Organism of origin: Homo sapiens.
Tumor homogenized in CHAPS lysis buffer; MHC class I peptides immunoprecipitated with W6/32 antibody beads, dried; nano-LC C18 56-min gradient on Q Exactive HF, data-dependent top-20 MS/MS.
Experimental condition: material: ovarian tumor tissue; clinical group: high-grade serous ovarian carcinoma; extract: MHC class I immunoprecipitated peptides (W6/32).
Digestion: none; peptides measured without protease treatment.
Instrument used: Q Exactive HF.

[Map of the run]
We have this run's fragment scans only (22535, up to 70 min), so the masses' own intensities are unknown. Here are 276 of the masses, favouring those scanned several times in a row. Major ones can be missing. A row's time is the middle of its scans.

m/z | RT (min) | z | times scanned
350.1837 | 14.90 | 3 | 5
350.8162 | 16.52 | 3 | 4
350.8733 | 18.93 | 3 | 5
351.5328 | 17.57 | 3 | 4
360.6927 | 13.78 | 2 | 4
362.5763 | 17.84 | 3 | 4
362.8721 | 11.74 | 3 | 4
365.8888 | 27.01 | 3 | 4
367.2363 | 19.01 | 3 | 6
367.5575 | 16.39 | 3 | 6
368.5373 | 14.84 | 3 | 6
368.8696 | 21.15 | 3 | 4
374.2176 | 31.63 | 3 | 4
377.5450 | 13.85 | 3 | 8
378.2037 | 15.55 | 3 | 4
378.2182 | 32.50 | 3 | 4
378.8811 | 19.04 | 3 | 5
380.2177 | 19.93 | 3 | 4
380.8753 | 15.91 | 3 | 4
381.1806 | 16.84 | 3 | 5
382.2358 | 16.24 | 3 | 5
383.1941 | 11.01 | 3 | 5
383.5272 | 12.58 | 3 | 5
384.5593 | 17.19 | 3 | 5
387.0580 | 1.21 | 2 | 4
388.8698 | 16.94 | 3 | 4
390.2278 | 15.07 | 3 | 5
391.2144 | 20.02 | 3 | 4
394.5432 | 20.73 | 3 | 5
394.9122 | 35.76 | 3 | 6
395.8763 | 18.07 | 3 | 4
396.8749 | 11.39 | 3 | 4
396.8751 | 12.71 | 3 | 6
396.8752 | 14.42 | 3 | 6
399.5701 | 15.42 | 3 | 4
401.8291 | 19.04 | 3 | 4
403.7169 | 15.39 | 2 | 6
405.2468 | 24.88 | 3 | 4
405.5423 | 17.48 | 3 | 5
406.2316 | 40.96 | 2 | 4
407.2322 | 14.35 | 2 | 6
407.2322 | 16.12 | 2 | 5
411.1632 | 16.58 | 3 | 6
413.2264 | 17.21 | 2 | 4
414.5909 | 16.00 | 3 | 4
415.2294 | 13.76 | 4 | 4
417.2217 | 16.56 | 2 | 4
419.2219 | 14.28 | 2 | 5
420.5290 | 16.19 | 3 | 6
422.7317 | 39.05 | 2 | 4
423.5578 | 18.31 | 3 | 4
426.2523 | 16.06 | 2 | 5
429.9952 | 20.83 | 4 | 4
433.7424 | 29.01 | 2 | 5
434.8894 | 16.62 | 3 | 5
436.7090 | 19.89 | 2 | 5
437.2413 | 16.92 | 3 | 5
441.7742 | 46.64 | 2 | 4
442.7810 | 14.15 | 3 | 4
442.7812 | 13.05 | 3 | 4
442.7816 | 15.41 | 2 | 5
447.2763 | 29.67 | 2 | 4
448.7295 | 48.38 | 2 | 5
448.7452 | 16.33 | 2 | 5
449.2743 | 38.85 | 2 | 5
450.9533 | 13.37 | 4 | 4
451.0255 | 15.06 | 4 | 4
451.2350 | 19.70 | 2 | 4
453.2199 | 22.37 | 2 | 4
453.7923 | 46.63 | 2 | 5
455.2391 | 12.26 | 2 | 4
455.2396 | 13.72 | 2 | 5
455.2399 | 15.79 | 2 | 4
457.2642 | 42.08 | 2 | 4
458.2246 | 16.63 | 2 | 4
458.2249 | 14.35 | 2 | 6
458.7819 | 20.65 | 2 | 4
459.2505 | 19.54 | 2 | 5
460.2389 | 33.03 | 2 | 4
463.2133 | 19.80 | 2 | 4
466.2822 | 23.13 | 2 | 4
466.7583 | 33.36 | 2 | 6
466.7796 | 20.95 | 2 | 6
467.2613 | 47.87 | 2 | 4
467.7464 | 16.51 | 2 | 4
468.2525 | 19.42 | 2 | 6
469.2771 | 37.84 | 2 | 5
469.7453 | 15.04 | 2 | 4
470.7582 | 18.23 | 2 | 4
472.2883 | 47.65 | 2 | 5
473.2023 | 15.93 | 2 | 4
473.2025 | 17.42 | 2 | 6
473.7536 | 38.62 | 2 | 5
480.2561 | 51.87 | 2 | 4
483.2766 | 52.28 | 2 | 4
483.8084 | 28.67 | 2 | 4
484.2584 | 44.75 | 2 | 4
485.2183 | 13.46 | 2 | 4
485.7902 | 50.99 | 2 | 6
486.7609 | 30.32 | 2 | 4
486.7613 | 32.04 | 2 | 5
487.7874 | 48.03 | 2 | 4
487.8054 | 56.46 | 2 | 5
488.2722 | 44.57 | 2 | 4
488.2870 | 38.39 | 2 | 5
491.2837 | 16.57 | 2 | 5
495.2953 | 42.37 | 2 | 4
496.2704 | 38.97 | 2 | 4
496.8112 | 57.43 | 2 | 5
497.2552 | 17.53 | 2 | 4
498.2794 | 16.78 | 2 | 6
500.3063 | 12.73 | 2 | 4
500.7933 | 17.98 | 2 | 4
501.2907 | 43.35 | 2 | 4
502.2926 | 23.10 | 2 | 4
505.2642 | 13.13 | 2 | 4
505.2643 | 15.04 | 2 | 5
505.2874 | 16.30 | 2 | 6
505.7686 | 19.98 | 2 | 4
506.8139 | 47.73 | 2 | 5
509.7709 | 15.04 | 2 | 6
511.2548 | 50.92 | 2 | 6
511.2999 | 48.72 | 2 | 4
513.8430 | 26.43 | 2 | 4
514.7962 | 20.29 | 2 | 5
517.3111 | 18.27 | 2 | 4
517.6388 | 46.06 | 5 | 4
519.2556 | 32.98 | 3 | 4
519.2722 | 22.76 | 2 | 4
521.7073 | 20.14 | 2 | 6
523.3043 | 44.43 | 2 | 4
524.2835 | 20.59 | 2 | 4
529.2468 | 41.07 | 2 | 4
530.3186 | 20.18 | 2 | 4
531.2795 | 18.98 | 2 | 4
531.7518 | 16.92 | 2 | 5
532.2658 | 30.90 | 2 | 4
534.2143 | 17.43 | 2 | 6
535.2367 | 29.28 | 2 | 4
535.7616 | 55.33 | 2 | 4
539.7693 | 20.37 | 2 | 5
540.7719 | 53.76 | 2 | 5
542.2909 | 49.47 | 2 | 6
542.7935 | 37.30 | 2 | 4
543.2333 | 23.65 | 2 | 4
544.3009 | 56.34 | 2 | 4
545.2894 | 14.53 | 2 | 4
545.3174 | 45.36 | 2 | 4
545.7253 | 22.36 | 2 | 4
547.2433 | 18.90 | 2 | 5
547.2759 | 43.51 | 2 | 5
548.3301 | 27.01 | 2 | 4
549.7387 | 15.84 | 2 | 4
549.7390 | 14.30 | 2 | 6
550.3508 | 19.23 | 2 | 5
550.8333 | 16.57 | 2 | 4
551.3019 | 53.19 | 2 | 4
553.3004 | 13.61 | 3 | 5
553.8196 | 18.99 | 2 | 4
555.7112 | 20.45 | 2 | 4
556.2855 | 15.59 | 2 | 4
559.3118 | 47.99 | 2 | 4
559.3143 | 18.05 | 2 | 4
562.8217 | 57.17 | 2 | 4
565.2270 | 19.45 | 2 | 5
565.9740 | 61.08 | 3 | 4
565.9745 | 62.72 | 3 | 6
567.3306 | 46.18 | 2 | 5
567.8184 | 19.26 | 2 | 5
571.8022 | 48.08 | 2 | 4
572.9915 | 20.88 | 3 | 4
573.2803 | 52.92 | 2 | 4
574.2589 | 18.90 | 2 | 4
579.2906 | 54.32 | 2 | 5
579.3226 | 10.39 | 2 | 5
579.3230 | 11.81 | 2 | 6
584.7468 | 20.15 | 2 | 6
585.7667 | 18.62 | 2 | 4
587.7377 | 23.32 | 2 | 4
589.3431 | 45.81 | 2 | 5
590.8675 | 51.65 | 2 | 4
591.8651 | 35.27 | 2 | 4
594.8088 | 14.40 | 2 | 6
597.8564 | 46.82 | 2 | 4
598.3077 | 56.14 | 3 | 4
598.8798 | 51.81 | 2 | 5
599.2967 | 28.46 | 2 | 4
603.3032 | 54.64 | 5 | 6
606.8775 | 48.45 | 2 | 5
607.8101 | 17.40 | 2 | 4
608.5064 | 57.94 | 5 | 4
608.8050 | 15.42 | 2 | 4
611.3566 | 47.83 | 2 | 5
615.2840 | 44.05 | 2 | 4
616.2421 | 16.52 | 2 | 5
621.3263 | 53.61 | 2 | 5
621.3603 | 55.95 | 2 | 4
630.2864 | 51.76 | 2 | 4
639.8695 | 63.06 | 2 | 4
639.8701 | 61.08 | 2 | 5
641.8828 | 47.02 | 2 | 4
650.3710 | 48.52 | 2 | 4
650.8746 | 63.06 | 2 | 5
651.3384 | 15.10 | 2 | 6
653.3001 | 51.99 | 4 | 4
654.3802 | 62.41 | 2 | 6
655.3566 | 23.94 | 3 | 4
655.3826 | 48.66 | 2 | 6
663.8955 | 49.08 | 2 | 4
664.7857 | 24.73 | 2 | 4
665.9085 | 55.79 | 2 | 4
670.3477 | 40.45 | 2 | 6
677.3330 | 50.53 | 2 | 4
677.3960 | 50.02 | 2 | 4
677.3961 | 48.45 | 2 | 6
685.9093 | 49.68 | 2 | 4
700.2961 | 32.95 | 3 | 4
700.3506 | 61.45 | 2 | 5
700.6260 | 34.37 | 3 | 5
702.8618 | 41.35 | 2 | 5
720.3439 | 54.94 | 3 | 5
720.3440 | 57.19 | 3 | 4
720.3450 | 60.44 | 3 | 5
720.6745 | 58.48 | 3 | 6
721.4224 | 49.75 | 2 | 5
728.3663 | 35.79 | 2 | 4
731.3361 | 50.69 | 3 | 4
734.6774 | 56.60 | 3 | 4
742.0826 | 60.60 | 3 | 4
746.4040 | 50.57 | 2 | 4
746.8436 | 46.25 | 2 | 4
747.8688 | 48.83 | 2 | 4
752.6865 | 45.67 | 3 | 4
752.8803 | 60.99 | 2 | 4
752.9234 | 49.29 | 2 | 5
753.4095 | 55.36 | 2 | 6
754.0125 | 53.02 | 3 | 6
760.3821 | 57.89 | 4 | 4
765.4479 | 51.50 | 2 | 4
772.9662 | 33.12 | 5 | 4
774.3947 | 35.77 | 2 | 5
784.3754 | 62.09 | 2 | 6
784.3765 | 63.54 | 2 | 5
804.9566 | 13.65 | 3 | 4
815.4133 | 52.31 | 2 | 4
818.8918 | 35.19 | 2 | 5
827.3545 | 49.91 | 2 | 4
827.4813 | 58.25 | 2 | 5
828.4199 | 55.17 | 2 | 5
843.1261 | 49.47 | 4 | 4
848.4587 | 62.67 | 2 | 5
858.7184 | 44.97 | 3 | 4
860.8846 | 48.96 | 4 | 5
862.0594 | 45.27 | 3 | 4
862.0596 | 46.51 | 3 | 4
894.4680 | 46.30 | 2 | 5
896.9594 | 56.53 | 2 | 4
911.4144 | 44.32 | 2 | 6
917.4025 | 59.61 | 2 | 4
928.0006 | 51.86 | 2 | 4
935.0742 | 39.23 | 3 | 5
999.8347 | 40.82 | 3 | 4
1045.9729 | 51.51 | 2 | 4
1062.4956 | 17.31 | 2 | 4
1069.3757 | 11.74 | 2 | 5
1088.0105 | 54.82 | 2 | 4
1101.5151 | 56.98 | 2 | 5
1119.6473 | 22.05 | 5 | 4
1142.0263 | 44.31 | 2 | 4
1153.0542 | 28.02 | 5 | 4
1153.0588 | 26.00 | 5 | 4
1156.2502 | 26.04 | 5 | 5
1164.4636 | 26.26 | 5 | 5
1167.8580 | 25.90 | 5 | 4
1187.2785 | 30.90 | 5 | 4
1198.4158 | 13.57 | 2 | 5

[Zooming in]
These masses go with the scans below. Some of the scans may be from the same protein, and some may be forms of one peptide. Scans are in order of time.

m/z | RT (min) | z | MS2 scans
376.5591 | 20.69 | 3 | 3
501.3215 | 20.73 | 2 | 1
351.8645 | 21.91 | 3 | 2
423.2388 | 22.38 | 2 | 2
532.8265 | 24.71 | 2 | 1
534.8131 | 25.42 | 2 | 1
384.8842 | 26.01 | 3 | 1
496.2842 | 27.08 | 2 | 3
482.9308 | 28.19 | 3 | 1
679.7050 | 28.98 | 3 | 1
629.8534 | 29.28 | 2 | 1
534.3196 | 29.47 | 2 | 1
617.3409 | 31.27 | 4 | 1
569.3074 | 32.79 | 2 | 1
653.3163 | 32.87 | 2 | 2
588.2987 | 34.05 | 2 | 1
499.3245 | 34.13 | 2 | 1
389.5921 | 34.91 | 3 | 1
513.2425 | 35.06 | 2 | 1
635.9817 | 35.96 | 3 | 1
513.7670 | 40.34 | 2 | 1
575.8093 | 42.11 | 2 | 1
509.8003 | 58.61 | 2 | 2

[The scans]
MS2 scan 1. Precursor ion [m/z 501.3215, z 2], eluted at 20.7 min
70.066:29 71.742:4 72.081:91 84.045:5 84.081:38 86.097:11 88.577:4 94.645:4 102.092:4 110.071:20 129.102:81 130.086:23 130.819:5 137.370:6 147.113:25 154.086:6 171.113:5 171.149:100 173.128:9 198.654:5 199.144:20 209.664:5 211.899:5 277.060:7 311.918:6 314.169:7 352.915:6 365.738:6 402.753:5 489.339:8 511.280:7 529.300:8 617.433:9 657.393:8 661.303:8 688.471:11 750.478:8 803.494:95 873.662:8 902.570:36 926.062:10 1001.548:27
Ion assignments:
147.11,y1
489.34,y4
617.43,y5
688.47,y6
803.49,y7
902.57,y8
199.14,b2
314.17,b3
129.10,y1-18
130.09,y1-17
171.15,a2
72.08,V immonium
84.08,K-17 immonium
86.10,L/I immonium
Top candidate: VVDAKTLKK
Confidence: 99%
Source protein: X-ray repair cross-complementing protein 5 (XRCC5, P13010)

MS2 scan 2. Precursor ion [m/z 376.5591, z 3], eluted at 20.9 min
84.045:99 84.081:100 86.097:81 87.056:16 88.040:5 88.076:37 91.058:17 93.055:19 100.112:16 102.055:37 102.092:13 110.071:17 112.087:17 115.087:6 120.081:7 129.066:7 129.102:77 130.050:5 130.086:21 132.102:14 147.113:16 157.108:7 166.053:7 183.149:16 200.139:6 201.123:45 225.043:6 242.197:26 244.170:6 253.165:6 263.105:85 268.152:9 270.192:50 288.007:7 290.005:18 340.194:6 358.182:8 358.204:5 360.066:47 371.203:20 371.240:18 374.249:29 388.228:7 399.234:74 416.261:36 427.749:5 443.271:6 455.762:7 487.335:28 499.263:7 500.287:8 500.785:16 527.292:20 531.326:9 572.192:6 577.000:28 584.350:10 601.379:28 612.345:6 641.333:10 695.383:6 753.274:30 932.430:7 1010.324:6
Ion assignments:
147.11,y1
374.25,y3
487.34,y4
244.17,y4^2+
601.38,y5
270.19,b2
399.23,b3
527.29,b4
641.33,b5
455.76,b7^2+
129.10,y1-18
130.09,y1-17
200.14,y2-18
201.12,y2-17
584.35,y5-17
253.17,b2-17
242.20,a2
371.24,a3
84.05,E-18 immonium
84.08,K-17 immonium
86.10,L/I immonium
87.06,N immonium
102.06,E immonium
112.09,R-17 immonium
Top candidate: RIEQNIRAK
Confidence: 99%
Source protein: Cytochrome P450 26A1 (CYP26A1, O43174)

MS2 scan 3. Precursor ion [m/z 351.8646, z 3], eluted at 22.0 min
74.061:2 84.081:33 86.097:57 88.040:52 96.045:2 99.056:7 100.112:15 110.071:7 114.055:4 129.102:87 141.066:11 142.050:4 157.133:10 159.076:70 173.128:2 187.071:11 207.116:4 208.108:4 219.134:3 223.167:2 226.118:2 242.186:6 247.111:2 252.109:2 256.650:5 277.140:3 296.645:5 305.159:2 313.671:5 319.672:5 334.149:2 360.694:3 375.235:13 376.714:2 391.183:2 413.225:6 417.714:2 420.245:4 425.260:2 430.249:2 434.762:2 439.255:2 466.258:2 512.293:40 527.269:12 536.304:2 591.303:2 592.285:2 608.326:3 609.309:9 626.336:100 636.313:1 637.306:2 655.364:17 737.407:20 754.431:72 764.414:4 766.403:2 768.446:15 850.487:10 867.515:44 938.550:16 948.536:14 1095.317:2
Ion assignments:
219.13,y2
375.24,y3
512.29,y4
256.65,y4^2+
626.34,y5
313.67,y5^2+
754.43,y6
867.52,y7
938.55,y8
187.07,b2
608.33,y5-18
609.31,y5-17
305.16,y5-17^2+
737.41,y6-17
850.49,y7-17
425.26,y7-18^2+
88.04,a1
159.08,a2
242.19,int LK
252.11,int NH
536.30,int KNHR
74.06,T immonium
84.08,K-17 immonium
86.10,L/I immonium
110.07,H immonium
Top candidate: DALKNHRTV
Confidence: 99%
Source protein: Cytoplasmic dynein 2 heavy chain 1 (DYNC2H1, Q8NCM8)

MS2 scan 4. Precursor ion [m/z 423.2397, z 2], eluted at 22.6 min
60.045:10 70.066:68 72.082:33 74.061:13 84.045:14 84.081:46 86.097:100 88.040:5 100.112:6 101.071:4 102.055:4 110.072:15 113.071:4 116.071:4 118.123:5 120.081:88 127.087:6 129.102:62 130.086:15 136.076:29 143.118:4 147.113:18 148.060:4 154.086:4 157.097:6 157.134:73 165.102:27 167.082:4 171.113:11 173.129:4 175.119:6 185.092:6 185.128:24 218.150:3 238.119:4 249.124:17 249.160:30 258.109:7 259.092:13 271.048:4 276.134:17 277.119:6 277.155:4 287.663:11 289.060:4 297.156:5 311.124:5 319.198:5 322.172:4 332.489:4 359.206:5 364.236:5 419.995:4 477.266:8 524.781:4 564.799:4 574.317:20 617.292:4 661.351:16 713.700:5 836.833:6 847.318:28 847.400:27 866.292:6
Ion assignments:
147.11,y1
218.15,y2
319.20,y3
477.27,y5
574.32,y6
287.66,y6^2+
661.35,y7
185.13,b2
129.10,y1-18
130.09,y1-17
322.17,y7-18^2+
157.13,a2
60.05,S immonium
70.07,P immonium
74.06,T immonium
84.08,K-17 immonium
86.10,L/I immonium
Top candidate: ALSPSATAK
Confidence: 99%
Source protein: Dual specificity protein phosphatase CDC14A (CDC14A, Q9UNH5)

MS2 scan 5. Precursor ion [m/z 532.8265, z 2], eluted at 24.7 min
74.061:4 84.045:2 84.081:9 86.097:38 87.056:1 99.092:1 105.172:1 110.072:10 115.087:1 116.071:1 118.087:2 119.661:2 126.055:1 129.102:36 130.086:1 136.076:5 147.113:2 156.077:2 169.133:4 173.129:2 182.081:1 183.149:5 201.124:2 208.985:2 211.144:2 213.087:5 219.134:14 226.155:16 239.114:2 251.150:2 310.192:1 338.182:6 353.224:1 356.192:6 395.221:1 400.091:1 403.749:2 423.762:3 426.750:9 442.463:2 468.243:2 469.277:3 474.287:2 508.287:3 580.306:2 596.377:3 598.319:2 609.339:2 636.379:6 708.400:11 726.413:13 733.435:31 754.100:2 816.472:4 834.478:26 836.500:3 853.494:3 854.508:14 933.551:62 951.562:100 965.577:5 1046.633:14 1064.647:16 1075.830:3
Ion assignments:
118.09,y1
219.13,y2
356.19,y3
469.28,y4
598.32,y5
726.41,y6
854.51,y7
951.56,y8
211.14,b2
596.38,b5
423.76,b7^2+
474.29,b8^2+
201.12,y2-18
338.18,y3-18
580.31,y5-18
708.40,y6-18
836.50,y7-18
933.55,y8-18
183.15,a2
1064.65,precursor
226.16,int PK
239.11,int HT
251.15,int IH
508.29,int KEIH
733.44,int PKKEIH
74.06,T immonium
84.05,E-18 immonium
84.08,K-17 immonium
86.10,L/I immonium
110.07,H immonium
Top candidate: IPKKEIHTV
Confidence: 99%
Source protein: Serine/threonine-protein phosphatase 2A activator (PTPA, Q15257)

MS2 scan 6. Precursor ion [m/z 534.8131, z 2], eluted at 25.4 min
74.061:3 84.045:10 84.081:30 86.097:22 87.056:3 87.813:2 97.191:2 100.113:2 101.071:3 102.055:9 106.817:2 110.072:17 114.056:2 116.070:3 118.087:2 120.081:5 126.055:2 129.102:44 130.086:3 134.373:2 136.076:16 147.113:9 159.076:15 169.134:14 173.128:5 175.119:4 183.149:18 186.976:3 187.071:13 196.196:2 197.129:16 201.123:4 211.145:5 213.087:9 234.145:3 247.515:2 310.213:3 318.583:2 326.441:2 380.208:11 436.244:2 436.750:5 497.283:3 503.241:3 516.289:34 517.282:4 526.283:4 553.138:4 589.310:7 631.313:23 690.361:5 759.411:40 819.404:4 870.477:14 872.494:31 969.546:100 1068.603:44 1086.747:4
Ion assignments:
118.09,y1
516.29,y4
631.31,y5
759.41,y6
380.21,y6^2+
872.49,y7
436.75,y7^2+
969.55,y8
197.13,b2
310.21,b3
211.15,b4-17^2+
169.13,a2
84.05,Q-17 immonium
84.08,K-17 immonium
86.10,L/I immonium
87.06,N immonium
101.07,Q immonium
Top candidate: VPLKDQRNV
Confidence: 99%
Source protein: Phosphorylase b kinase regulatory subunit beta (PHKB, Q93100)

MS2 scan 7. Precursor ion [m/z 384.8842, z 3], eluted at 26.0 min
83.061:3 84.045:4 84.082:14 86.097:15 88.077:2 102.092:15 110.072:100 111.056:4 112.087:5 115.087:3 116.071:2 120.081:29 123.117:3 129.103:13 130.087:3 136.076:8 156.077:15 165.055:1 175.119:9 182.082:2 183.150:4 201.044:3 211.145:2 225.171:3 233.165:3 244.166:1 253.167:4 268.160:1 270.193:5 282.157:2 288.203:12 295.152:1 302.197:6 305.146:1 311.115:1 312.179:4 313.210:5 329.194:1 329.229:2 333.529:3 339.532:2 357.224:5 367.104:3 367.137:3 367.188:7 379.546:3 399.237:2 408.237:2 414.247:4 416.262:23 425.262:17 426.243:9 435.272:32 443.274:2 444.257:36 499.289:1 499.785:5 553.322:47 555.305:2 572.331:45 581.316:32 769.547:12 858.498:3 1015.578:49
Ion assignments:
156.08,y1
312.18,y2
425.26,y3
572.33,y4
270.19,b2
357.22,b3
444.26,b4
581.32,b5
499.29,b8^2+
295.15,y2-17
408.24,y3-17
555.31,y4-17
253.17,b2-17
426.24,b4-18
282.16,b5-18^2+
329.23,a3
416.26,a4
553.32,a5
86.10,L/I immonium
110.07,H immonium
112.09,R-17 immonium
120.08,F immonium
Top candidate: RLSSHFIRH
Confidence: 99%
Source protein: Zinc finger protein 771 (ZNF771, Q7L3S4)

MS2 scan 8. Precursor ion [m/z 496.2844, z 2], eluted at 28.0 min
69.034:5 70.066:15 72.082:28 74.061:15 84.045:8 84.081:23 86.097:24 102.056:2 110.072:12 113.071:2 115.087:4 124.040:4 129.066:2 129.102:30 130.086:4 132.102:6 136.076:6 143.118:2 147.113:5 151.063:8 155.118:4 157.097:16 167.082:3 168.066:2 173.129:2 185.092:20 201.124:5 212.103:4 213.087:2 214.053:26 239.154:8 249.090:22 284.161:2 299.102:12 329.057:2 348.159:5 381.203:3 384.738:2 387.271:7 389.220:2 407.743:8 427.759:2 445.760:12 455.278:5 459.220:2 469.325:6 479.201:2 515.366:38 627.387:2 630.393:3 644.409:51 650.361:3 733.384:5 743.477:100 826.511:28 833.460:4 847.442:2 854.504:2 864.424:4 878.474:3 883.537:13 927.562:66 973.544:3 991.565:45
Ion assignments:
132.10,y1
387.27,y3
515.37,y4
644.41,y5
743.48,y6
445.76,y7^2+
249.09,b2
348.16,b3
381.20,b6^2+
627.39,y5-17
826.51,y7-64
185.09,b2-64
284.16,b3-64
74.06,a1
991.57,precursor
72.08,V immonium
84.05,E-18 immonium
84.08,K-17 immonium
86.10,L/I immonium
102.06,E immonium
Top candidate: TM(ox)VEKRVL
Confidence: 99%
Source protein: Protein kinase C delta type (PRKCD, Q05655) (or a close relative)

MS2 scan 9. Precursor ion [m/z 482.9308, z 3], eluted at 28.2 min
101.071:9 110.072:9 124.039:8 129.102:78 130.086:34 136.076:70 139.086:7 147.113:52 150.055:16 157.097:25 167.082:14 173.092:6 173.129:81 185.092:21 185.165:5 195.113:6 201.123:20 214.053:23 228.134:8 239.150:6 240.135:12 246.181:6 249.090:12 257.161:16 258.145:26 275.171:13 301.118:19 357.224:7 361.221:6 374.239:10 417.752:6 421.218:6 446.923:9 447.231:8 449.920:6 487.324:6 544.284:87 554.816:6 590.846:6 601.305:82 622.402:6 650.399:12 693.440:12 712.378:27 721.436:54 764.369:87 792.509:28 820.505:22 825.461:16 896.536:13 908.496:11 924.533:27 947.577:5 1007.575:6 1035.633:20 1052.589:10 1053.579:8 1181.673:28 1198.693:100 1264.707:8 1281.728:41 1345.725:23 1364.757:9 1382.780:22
Ion assignments:
147.11,y1
275.17,y2
374.24,y3
487.32,y4
1035.63,y8
1198.69,y9
1345.73,y10
249.09,b2
129.10,y1-18
130.09,y1-17
257.16,y2-18
258.15,y2-17
1181.67,y9-17
590.85,y9-18^2+
1281.73,y10-64
185.09,b2-64
421.22,int YTR
101.07,Q immonium
136.08,Y immonium
Top candidate: TM(ox)YTRYKIVQK
Confidence: 99%
Source protein: DNA damage-regulated autophagy modulator protein 1 (DRAM1, Q8N682)
Likely interfering peptide: TVRPPVAVK (2+, m/z 483.81): b2 201.12, y2 246.18, b3 357.22, b6 650.40, b7 721.44, b8 820.51

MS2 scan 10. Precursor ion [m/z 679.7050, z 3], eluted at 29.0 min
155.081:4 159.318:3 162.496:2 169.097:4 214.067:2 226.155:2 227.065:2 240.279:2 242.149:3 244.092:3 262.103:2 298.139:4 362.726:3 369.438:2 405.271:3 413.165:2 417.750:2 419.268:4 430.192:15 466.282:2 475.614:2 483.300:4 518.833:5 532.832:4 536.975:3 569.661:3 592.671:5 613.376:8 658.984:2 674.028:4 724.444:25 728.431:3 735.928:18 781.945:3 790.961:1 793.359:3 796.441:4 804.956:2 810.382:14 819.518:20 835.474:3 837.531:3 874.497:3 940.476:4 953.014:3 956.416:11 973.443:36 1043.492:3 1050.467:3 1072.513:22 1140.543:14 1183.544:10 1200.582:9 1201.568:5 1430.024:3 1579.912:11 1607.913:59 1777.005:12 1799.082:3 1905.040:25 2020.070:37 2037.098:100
Ion assignments: no assignments
Top candidate: none found

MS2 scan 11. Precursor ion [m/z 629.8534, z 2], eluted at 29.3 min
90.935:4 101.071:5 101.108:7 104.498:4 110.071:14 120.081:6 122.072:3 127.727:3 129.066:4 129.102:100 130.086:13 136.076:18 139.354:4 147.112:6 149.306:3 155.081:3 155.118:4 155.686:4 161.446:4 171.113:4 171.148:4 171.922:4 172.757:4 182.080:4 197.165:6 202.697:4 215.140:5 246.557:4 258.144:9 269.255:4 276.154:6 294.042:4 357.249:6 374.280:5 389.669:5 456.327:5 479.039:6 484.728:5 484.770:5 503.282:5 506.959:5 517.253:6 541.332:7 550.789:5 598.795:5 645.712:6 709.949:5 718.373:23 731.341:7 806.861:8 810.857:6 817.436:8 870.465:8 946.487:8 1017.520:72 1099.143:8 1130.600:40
Ion assignments:
147.11,y1
276.15,y2
503.28,y4
718.37,y6
817.44,y7
946.49,y8
1017.52,y9
1130.60,y10
541.33,b5
870.47,b8
129.10,y1-18
130.09,y1-17
258.14,y2-18
101.11,a1
101.07,Q immonium
Top candidate: KLAEVSQNIEK
Confidence: 99%
Source protein: Formin-binding protein 1 (FNBP1, Q96RU3)

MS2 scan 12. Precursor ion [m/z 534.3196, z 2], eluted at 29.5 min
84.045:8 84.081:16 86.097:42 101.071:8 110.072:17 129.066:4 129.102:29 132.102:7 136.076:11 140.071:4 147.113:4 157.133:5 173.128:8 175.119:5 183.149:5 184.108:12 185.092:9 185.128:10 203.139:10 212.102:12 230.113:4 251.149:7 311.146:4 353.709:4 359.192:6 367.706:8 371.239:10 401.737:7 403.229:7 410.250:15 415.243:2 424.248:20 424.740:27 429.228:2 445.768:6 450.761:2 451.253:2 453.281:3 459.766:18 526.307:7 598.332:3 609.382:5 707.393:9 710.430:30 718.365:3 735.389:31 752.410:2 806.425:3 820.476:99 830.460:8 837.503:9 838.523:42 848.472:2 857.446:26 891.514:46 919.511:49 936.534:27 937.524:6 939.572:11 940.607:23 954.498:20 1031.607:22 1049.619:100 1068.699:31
Ion assignments:
132.10,y1
203.14,y2
453.28,y4
609.38,y5
710.43,y6
838.52,y7
939.57,y8
230.11,b2
752.41,b6
936.53,b8
185.13,y2-18
212.10,b2-18
598.33,b5-17
735.39,b6-17
367.71,b6-18^2+
848.47,b7-17
424.25,b7-18^2+
424.74,b7-17^2+
919.51,b8-17
459.77,b8-18^2+
101.07,a1
84.05,Q-17 immonium
84.08,K-17 immonium
86.10,L/I immonium
110.07,H immonium
Top candidate: QTKTRHLAL
Confidence: 99%
Source protein: Structural maintenance of chromosomes protein 1A (SMC1A, Q14683)

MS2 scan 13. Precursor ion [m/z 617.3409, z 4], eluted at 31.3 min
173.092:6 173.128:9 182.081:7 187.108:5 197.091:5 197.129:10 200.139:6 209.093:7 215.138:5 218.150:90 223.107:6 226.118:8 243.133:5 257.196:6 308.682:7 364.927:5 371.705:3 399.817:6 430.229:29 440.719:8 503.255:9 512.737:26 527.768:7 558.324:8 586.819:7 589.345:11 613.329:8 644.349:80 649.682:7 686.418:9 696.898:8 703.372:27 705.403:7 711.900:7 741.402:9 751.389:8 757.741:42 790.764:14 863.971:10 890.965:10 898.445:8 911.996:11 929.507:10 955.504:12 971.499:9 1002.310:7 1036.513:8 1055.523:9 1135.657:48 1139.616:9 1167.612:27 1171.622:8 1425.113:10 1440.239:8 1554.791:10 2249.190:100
Ion assignments:
218.15,y2
430.23,y4
558.32,y5
686.42,y6
929.51,y9
1171.62,y11
912.00,y17^2+
197.13,b2
644.35,b5
741.40,b6
527.77,b9^2+
1167.61,b10
890.97,b16^2+
2249.19,b20
200.14,y2-18
1036.51,b9-18
1139.62,a10
215.14,int LE-28
226.12,int QP
243.13,int LE
257.20,int KK
Top candidate: PVYRQPPESLKLEAGDKKPDAK
Confidence: 99%
Source protein: NADH dehydrogenase [ubiquinone] iron-sulfur protein 3, mitochondrial (NDUFS3, O75489)

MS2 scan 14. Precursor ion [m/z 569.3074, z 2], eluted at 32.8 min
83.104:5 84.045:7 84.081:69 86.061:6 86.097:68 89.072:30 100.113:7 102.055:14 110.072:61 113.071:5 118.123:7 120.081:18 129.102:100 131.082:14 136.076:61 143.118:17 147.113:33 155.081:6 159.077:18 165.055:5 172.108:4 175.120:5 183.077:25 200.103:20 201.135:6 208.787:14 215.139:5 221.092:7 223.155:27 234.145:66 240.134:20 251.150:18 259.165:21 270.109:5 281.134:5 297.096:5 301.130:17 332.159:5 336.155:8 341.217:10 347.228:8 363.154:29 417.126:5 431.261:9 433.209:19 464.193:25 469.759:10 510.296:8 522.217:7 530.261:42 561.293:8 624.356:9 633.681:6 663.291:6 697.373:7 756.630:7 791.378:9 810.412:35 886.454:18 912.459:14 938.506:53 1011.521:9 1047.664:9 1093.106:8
Ion assignments:
147.11,y1
234.15,y2
347.23,y3
510.30,y4
810.41,y6
938.51,y7
469.76,y7^2+
200.10,b2
791.38,b6
129.10,y1-18
183.08,b2-17
886.45,b7-18
172.11,a2
464.19,int NWY
84.05,Q-17 immonium
84.08,K-17 immonium
86.10,L/I immonium
136.08,Y immonium
Top candidate: AQKNWYISK
Confidence: 99%
Source protein: Collagen alpha-1(I) chain (COL1A1, P02452)

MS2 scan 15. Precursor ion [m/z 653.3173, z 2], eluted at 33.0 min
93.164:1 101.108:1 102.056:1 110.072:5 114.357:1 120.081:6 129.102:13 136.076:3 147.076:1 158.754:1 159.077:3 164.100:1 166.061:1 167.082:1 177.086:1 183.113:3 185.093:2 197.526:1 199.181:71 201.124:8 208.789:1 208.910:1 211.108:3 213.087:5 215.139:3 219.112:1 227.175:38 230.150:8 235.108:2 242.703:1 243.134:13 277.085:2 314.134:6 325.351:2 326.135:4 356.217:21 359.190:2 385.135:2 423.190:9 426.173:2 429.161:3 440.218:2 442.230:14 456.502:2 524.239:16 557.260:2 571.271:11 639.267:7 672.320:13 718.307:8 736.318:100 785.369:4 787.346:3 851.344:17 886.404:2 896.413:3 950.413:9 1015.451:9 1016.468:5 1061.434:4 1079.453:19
Ion assignments:
423.19,y3
524.24,y4
639.27,y5
736.32,y6
851.34,y7
426.17,y7^2+
950.41,y8
1079.45,y9
227.18,b2
356.22,b3
277.09,y2-18
359.19,y3-64
672.32,y6-64
718.31,y6-18
787.35,y7-64
1015.45,y9-64
199.18,a2
185.09,int DP-28
213.09,int DP
215.14,int IE-28
230.15,int TK
243.13,int IE
314.13,int PDT
429.16,int DPDT
442.23,int PDTK
571.27,int PDTKE
101.11,K immonium
102.06,E immonium
Top candidate: IIEVDPDTKEM(ox)
Confidence: 99%
Source protein: Small ribosomal subunit protein eS17 (RPS17, P08708)

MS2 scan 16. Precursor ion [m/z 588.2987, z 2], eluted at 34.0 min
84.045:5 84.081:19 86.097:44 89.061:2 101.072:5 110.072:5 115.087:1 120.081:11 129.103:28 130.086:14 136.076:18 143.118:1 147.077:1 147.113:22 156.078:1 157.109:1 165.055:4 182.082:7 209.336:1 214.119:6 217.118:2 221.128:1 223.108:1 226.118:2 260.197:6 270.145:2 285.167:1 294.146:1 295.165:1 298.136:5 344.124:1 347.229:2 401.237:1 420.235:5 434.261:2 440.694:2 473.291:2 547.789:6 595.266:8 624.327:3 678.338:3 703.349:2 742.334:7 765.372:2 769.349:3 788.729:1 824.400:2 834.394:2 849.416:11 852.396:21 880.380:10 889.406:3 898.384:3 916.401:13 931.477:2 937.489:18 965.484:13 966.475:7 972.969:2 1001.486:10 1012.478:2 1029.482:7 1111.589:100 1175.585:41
Ion assignments:
147.11,y1
260.20,y2
347.23,y3
434.26,y4
285.17,b2
595.27,b4
298.14,b4^2+
742.33,b5
916.40,b7
1029.48,b8
129.10,y1-18
130.09,y1-17
1001.49,y8-18
678.34,b5-64
765.37,b6-64
852.40,b7-64
898.38,b7-18
965.48,b8-64
420.24,a3
1175.59,precursor
84.05,Q-17 immonium
84.08,K-17 immonium
86.10,L/I immonium
101.07,Q immonium
120.08,F immonium
136.08,Y immonium
Top candidate: RQYM(ox)FSSLK
Confidence: 99%
Source protein: X-ray repair cross-complementing protein 5 (XRCC5, P13010)

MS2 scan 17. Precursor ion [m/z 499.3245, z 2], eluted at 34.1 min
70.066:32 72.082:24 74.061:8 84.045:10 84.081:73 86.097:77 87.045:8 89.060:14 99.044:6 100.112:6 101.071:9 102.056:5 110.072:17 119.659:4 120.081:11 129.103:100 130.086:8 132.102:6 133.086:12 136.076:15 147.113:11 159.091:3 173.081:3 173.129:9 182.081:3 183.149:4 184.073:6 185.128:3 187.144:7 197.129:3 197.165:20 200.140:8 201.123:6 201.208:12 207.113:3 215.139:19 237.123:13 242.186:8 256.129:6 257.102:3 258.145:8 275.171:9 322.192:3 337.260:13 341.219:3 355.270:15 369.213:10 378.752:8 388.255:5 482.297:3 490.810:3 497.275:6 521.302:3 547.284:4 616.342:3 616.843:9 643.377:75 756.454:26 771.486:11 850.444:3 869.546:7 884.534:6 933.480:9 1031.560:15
Ion assignments:
147.11,y1
275.17,y2
388.26,y3
643.38,y6
322.19,y6^2+
756.45,y7
869.55,y8
242.19,b2
355.27,b3
129.10,y1-18
130.09,y1-17
258.15,y2-17
337.26,b3-18
490.81,precursor-17^2+
256.13,int PSA
369.21,int LPSA
497.28,int PSALQ
70.07,P immonium
84.05,Q-17 immonium
84.08,K-17 immonium
86.10,L/I immonium
101.07,Q immonium
Top candidate: KLLPSALQK
Confidence: 99%
Source protein: Solute carrier family 15 member 3 (SLC15A3, Q8IY34)

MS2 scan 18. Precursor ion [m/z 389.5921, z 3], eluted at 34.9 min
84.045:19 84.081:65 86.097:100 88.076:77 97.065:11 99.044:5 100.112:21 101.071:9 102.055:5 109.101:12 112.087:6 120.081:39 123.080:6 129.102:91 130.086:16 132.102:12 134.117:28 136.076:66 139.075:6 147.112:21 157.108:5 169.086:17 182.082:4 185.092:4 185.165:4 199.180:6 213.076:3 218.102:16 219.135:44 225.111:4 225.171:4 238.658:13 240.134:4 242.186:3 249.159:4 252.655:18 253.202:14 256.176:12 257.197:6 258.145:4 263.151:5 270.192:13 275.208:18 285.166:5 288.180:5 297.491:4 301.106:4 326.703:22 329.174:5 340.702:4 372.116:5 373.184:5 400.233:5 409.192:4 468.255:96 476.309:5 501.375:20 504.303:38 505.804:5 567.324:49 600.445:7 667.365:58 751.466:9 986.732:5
Ion assignments:
147.11,y1
275.21,y2
501.38,y4
600.45,y5
256.18,b2
468.26,b4
567.32,b5
129.10,y1-18
130.09,y1-17
257.20,y2-18
120.08,b2-17^2+
84.08,K-17 immonium
86.10,L/I immonium
112.09,R-17 immonium
Top candidate: RVPDVVLIKK
Confidence: 99%
Source protein: 60S ribosomal export protein NMD3 (NMD3, Q96D46)

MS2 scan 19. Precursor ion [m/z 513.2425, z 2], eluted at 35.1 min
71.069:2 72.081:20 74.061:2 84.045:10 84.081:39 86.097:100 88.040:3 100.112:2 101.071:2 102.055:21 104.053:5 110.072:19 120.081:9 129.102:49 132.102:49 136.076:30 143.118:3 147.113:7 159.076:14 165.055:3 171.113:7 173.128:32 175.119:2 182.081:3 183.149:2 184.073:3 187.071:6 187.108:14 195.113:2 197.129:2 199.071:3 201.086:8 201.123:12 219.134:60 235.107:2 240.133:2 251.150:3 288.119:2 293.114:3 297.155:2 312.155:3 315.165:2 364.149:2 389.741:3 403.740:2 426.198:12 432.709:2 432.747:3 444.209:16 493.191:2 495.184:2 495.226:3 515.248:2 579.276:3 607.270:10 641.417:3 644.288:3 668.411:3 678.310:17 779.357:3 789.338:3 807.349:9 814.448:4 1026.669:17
Ion assignments:
132.10,y1
219.13,y2
187.07,b2
315.17,b3
444.21,b4
607.27,b5
678.31,b6
807.35,b7
201.12,y2-18
297.16,b3-18
426.20,b4-18
789.34,b7-18
88.04,a1
159.08,a2
579.28,a5
779.36,a7
201.09,int AE
235.11,int YA
288.12,int AES
293.11,int EY
364.15,int EYA
493.19,int EYAE
84.05,E-18 immonium
84.08,K-17 immonium
86.10,L/I immonium
102.06,E immonium
136.08,Y immonium
Top candidate: DAKEYAESI
Confidence: 99%
Source protein: Ras-related protein Rab-31 (RAB31, Q13636)

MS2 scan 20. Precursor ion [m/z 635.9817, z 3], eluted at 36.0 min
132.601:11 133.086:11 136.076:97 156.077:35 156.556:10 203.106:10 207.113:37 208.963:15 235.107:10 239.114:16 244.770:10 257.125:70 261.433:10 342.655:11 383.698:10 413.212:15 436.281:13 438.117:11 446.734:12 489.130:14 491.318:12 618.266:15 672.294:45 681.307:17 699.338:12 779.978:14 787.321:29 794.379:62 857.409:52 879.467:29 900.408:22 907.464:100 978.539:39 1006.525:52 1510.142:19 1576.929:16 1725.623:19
Ion assignments:
156.08,y1
257.13,y2
413.21,y4
207.11,y4^2+
672.29,y7
787.32,y8
900.41,y9
235.11,b2
794.38,b8
907.46,b9
1006.53,b10
239.11,y2-18
879.47,a9
978.54,a10
136.08,Y immonium
Top candidate: YASGRTTGIVLDSGDGVTH
Confidence: 99%
Source protein: Actin, alpha cardiac muscle 1 (ACTC1, P68032) (or a close relative)

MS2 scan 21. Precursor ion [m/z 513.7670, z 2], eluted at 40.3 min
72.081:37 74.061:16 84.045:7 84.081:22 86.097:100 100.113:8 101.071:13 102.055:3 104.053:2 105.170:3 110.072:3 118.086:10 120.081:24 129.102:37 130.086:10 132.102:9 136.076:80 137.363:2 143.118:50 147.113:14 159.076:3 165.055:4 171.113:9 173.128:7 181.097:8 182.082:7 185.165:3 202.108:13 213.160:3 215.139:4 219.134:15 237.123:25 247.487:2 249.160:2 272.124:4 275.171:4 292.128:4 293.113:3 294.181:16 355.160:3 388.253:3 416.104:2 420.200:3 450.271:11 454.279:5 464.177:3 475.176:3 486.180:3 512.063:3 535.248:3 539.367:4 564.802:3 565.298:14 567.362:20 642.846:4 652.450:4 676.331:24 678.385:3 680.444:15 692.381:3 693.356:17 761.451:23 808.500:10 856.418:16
Ion assignments:
147.11,y1
294.18,y2
450.27,y4
565.30,y5
693.36,y6
856.42,y7
171.11,b2
129.10,y1-18
130.09,y1-17
676.33,y6-17
420.20,y7-17^2+
143.12,a2
272.12,int DGV
292.13,int YQ
464.18,int YQDG
72.08,V immonium
84.05,Q-17 immonium
84.08,K-17 immonium
86.10,L/I immonium
101.07,Q immonium
120.08,F immonium
136.08,Y immonium
Top candidate: GLYQDGVFK
Confidence: 99%
Source protein: AKT-interacting protein (AKTIP, Q9H8T0)

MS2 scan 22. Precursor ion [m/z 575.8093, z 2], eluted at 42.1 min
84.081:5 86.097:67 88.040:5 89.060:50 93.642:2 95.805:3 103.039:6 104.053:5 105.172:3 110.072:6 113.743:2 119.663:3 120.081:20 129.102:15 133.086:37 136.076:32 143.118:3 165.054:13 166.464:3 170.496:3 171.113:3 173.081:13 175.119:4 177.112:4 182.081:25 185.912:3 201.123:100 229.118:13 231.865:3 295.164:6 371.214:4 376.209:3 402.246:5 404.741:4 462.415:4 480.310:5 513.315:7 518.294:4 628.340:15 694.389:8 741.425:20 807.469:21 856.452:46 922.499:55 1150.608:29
Ion assignments:
182.08,y1
295.16,y2
694.39,y5
807.47,y6
922.50,y7
518.29,y8^2+
229.12,b2
741.43,b6
371.21,b6^2+
856.45,b7
88.04,a1
201.12,a2
1150.61,precursor
513.32,int DIRK
84.08,K-17 immonium
86.10,L/I immonium
136.08,Y immonium
Top candidate: DIDIRKDLY
Confidence: 99%
Source protein: Actin, alpha cardiac muscle 1 (ACTC1, P68032) (or a close relative)

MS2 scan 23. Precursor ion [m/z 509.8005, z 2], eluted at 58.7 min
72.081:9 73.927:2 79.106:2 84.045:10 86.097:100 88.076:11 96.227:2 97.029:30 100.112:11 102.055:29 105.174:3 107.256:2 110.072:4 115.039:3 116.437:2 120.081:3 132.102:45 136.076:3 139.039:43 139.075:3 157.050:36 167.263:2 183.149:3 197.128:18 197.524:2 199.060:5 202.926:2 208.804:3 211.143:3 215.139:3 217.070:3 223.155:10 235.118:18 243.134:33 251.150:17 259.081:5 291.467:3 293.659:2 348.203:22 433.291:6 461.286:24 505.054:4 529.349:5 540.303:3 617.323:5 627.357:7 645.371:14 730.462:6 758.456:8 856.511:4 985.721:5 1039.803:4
Ion assignments:
132.10,y1
211.14,b2
348.20,b3
461.29,b4
645.37,b6
758.46,b7
243.13,y2-18
540.30,y5-18
627.36,b6-18
183.15,a2
433.29,a4
730.46,a7
223.16,int HL-28
235.12,int PH
251.15,int HL
84.05,E-18 immonium
86.10,L/I immonium
102.06,E immonium
110.07,H immonium
Top candidate: LPHLPSLEI
Confidence: 95%
Source protein: 5'-3' exoribonuclease 2 (XRN2, Q9H0D6)

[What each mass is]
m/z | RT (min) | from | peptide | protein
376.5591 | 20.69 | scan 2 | RIEQNIRAK | CYP26A1
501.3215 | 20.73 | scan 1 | VVDAKTLKK | XRCC5
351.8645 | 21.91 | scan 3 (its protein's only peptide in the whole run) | DALKNHRTV | DYNC2H1 (rests on one peptide)
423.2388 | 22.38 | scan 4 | ALSPSATAK | CDC14A
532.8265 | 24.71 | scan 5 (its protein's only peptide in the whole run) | IPKKEIHTV | PTPA (rests on one peptide)
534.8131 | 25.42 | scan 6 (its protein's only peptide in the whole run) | VPLKDQRNV | PHKB (rests on one peptide)
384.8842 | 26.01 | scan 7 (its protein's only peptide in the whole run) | RLSSHFIRH | ZNF771 (rests on one peptide)
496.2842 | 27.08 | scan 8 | TM(ox)VEKRVL | PRKCD (or a close relative)
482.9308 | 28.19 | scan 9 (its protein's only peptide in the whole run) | TM(ox)YTRYKIVQK | DRAM1 (rests on one peptide)
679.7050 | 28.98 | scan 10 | no label | -
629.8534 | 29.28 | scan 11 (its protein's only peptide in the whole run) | KLAEVSQNIEK | FNBP1 (rests on one peptide)
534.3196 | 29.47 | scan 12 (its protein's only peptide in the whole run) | QTKTRHLAL | SMC1A (rests on one peptide)
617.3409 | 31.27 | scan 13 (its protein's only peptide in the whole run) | PVYRQPPESLKLEAGDKKPDAK | NDUFS3 (rests on one peptide)
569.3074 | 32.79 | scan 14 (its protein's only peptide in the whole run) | AQKNWYISK | COL1A1 (rests on one peptide)
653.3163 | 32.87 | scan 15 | IIEVDPDTKEM(ox) | RPS17
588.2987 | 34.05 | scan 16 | RQYM(ox)FSSLK | XRCC5
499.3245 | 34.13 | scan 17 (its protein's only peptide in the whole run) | KLLPSALQK | SLC15A3 (rests on one peptide)
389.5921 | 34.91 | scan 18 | RVPDVVLIKK | NMD3
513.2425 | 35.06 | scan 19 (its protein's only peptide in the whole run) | DAKEYAESI | RAB31 (rests on one peptide)
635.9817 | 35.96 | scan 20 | YASGRTTGIVLDSGDGVTH | ACTC1 (or a close relative)
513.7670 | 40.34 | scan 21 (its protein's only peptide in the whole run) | GLYQDGVFK | AKTIP (rests on one peptide)
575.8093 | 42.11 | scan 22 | DIDIRKDLY | ACTC1 (or a close relative)
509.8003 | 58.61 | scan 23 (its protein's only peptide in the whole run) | LPHLPSLEI | XRN2 (rests on one peptide)

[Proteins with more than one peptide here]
- Scans 1 and 16: 2 peptides of X-ray repair cross-complementing protein 5 (XRCC5, P13010). These scans cover residues 278-286 and 431-439 of its 732 residues.
- Scans 20 and 22: 2 peptides of Actin, alpha cardiac muscle 1 (ACTC1, P68032). These scans cover residues 145-163 and 288-296 of its 377 residues. Each could also come from a close relative.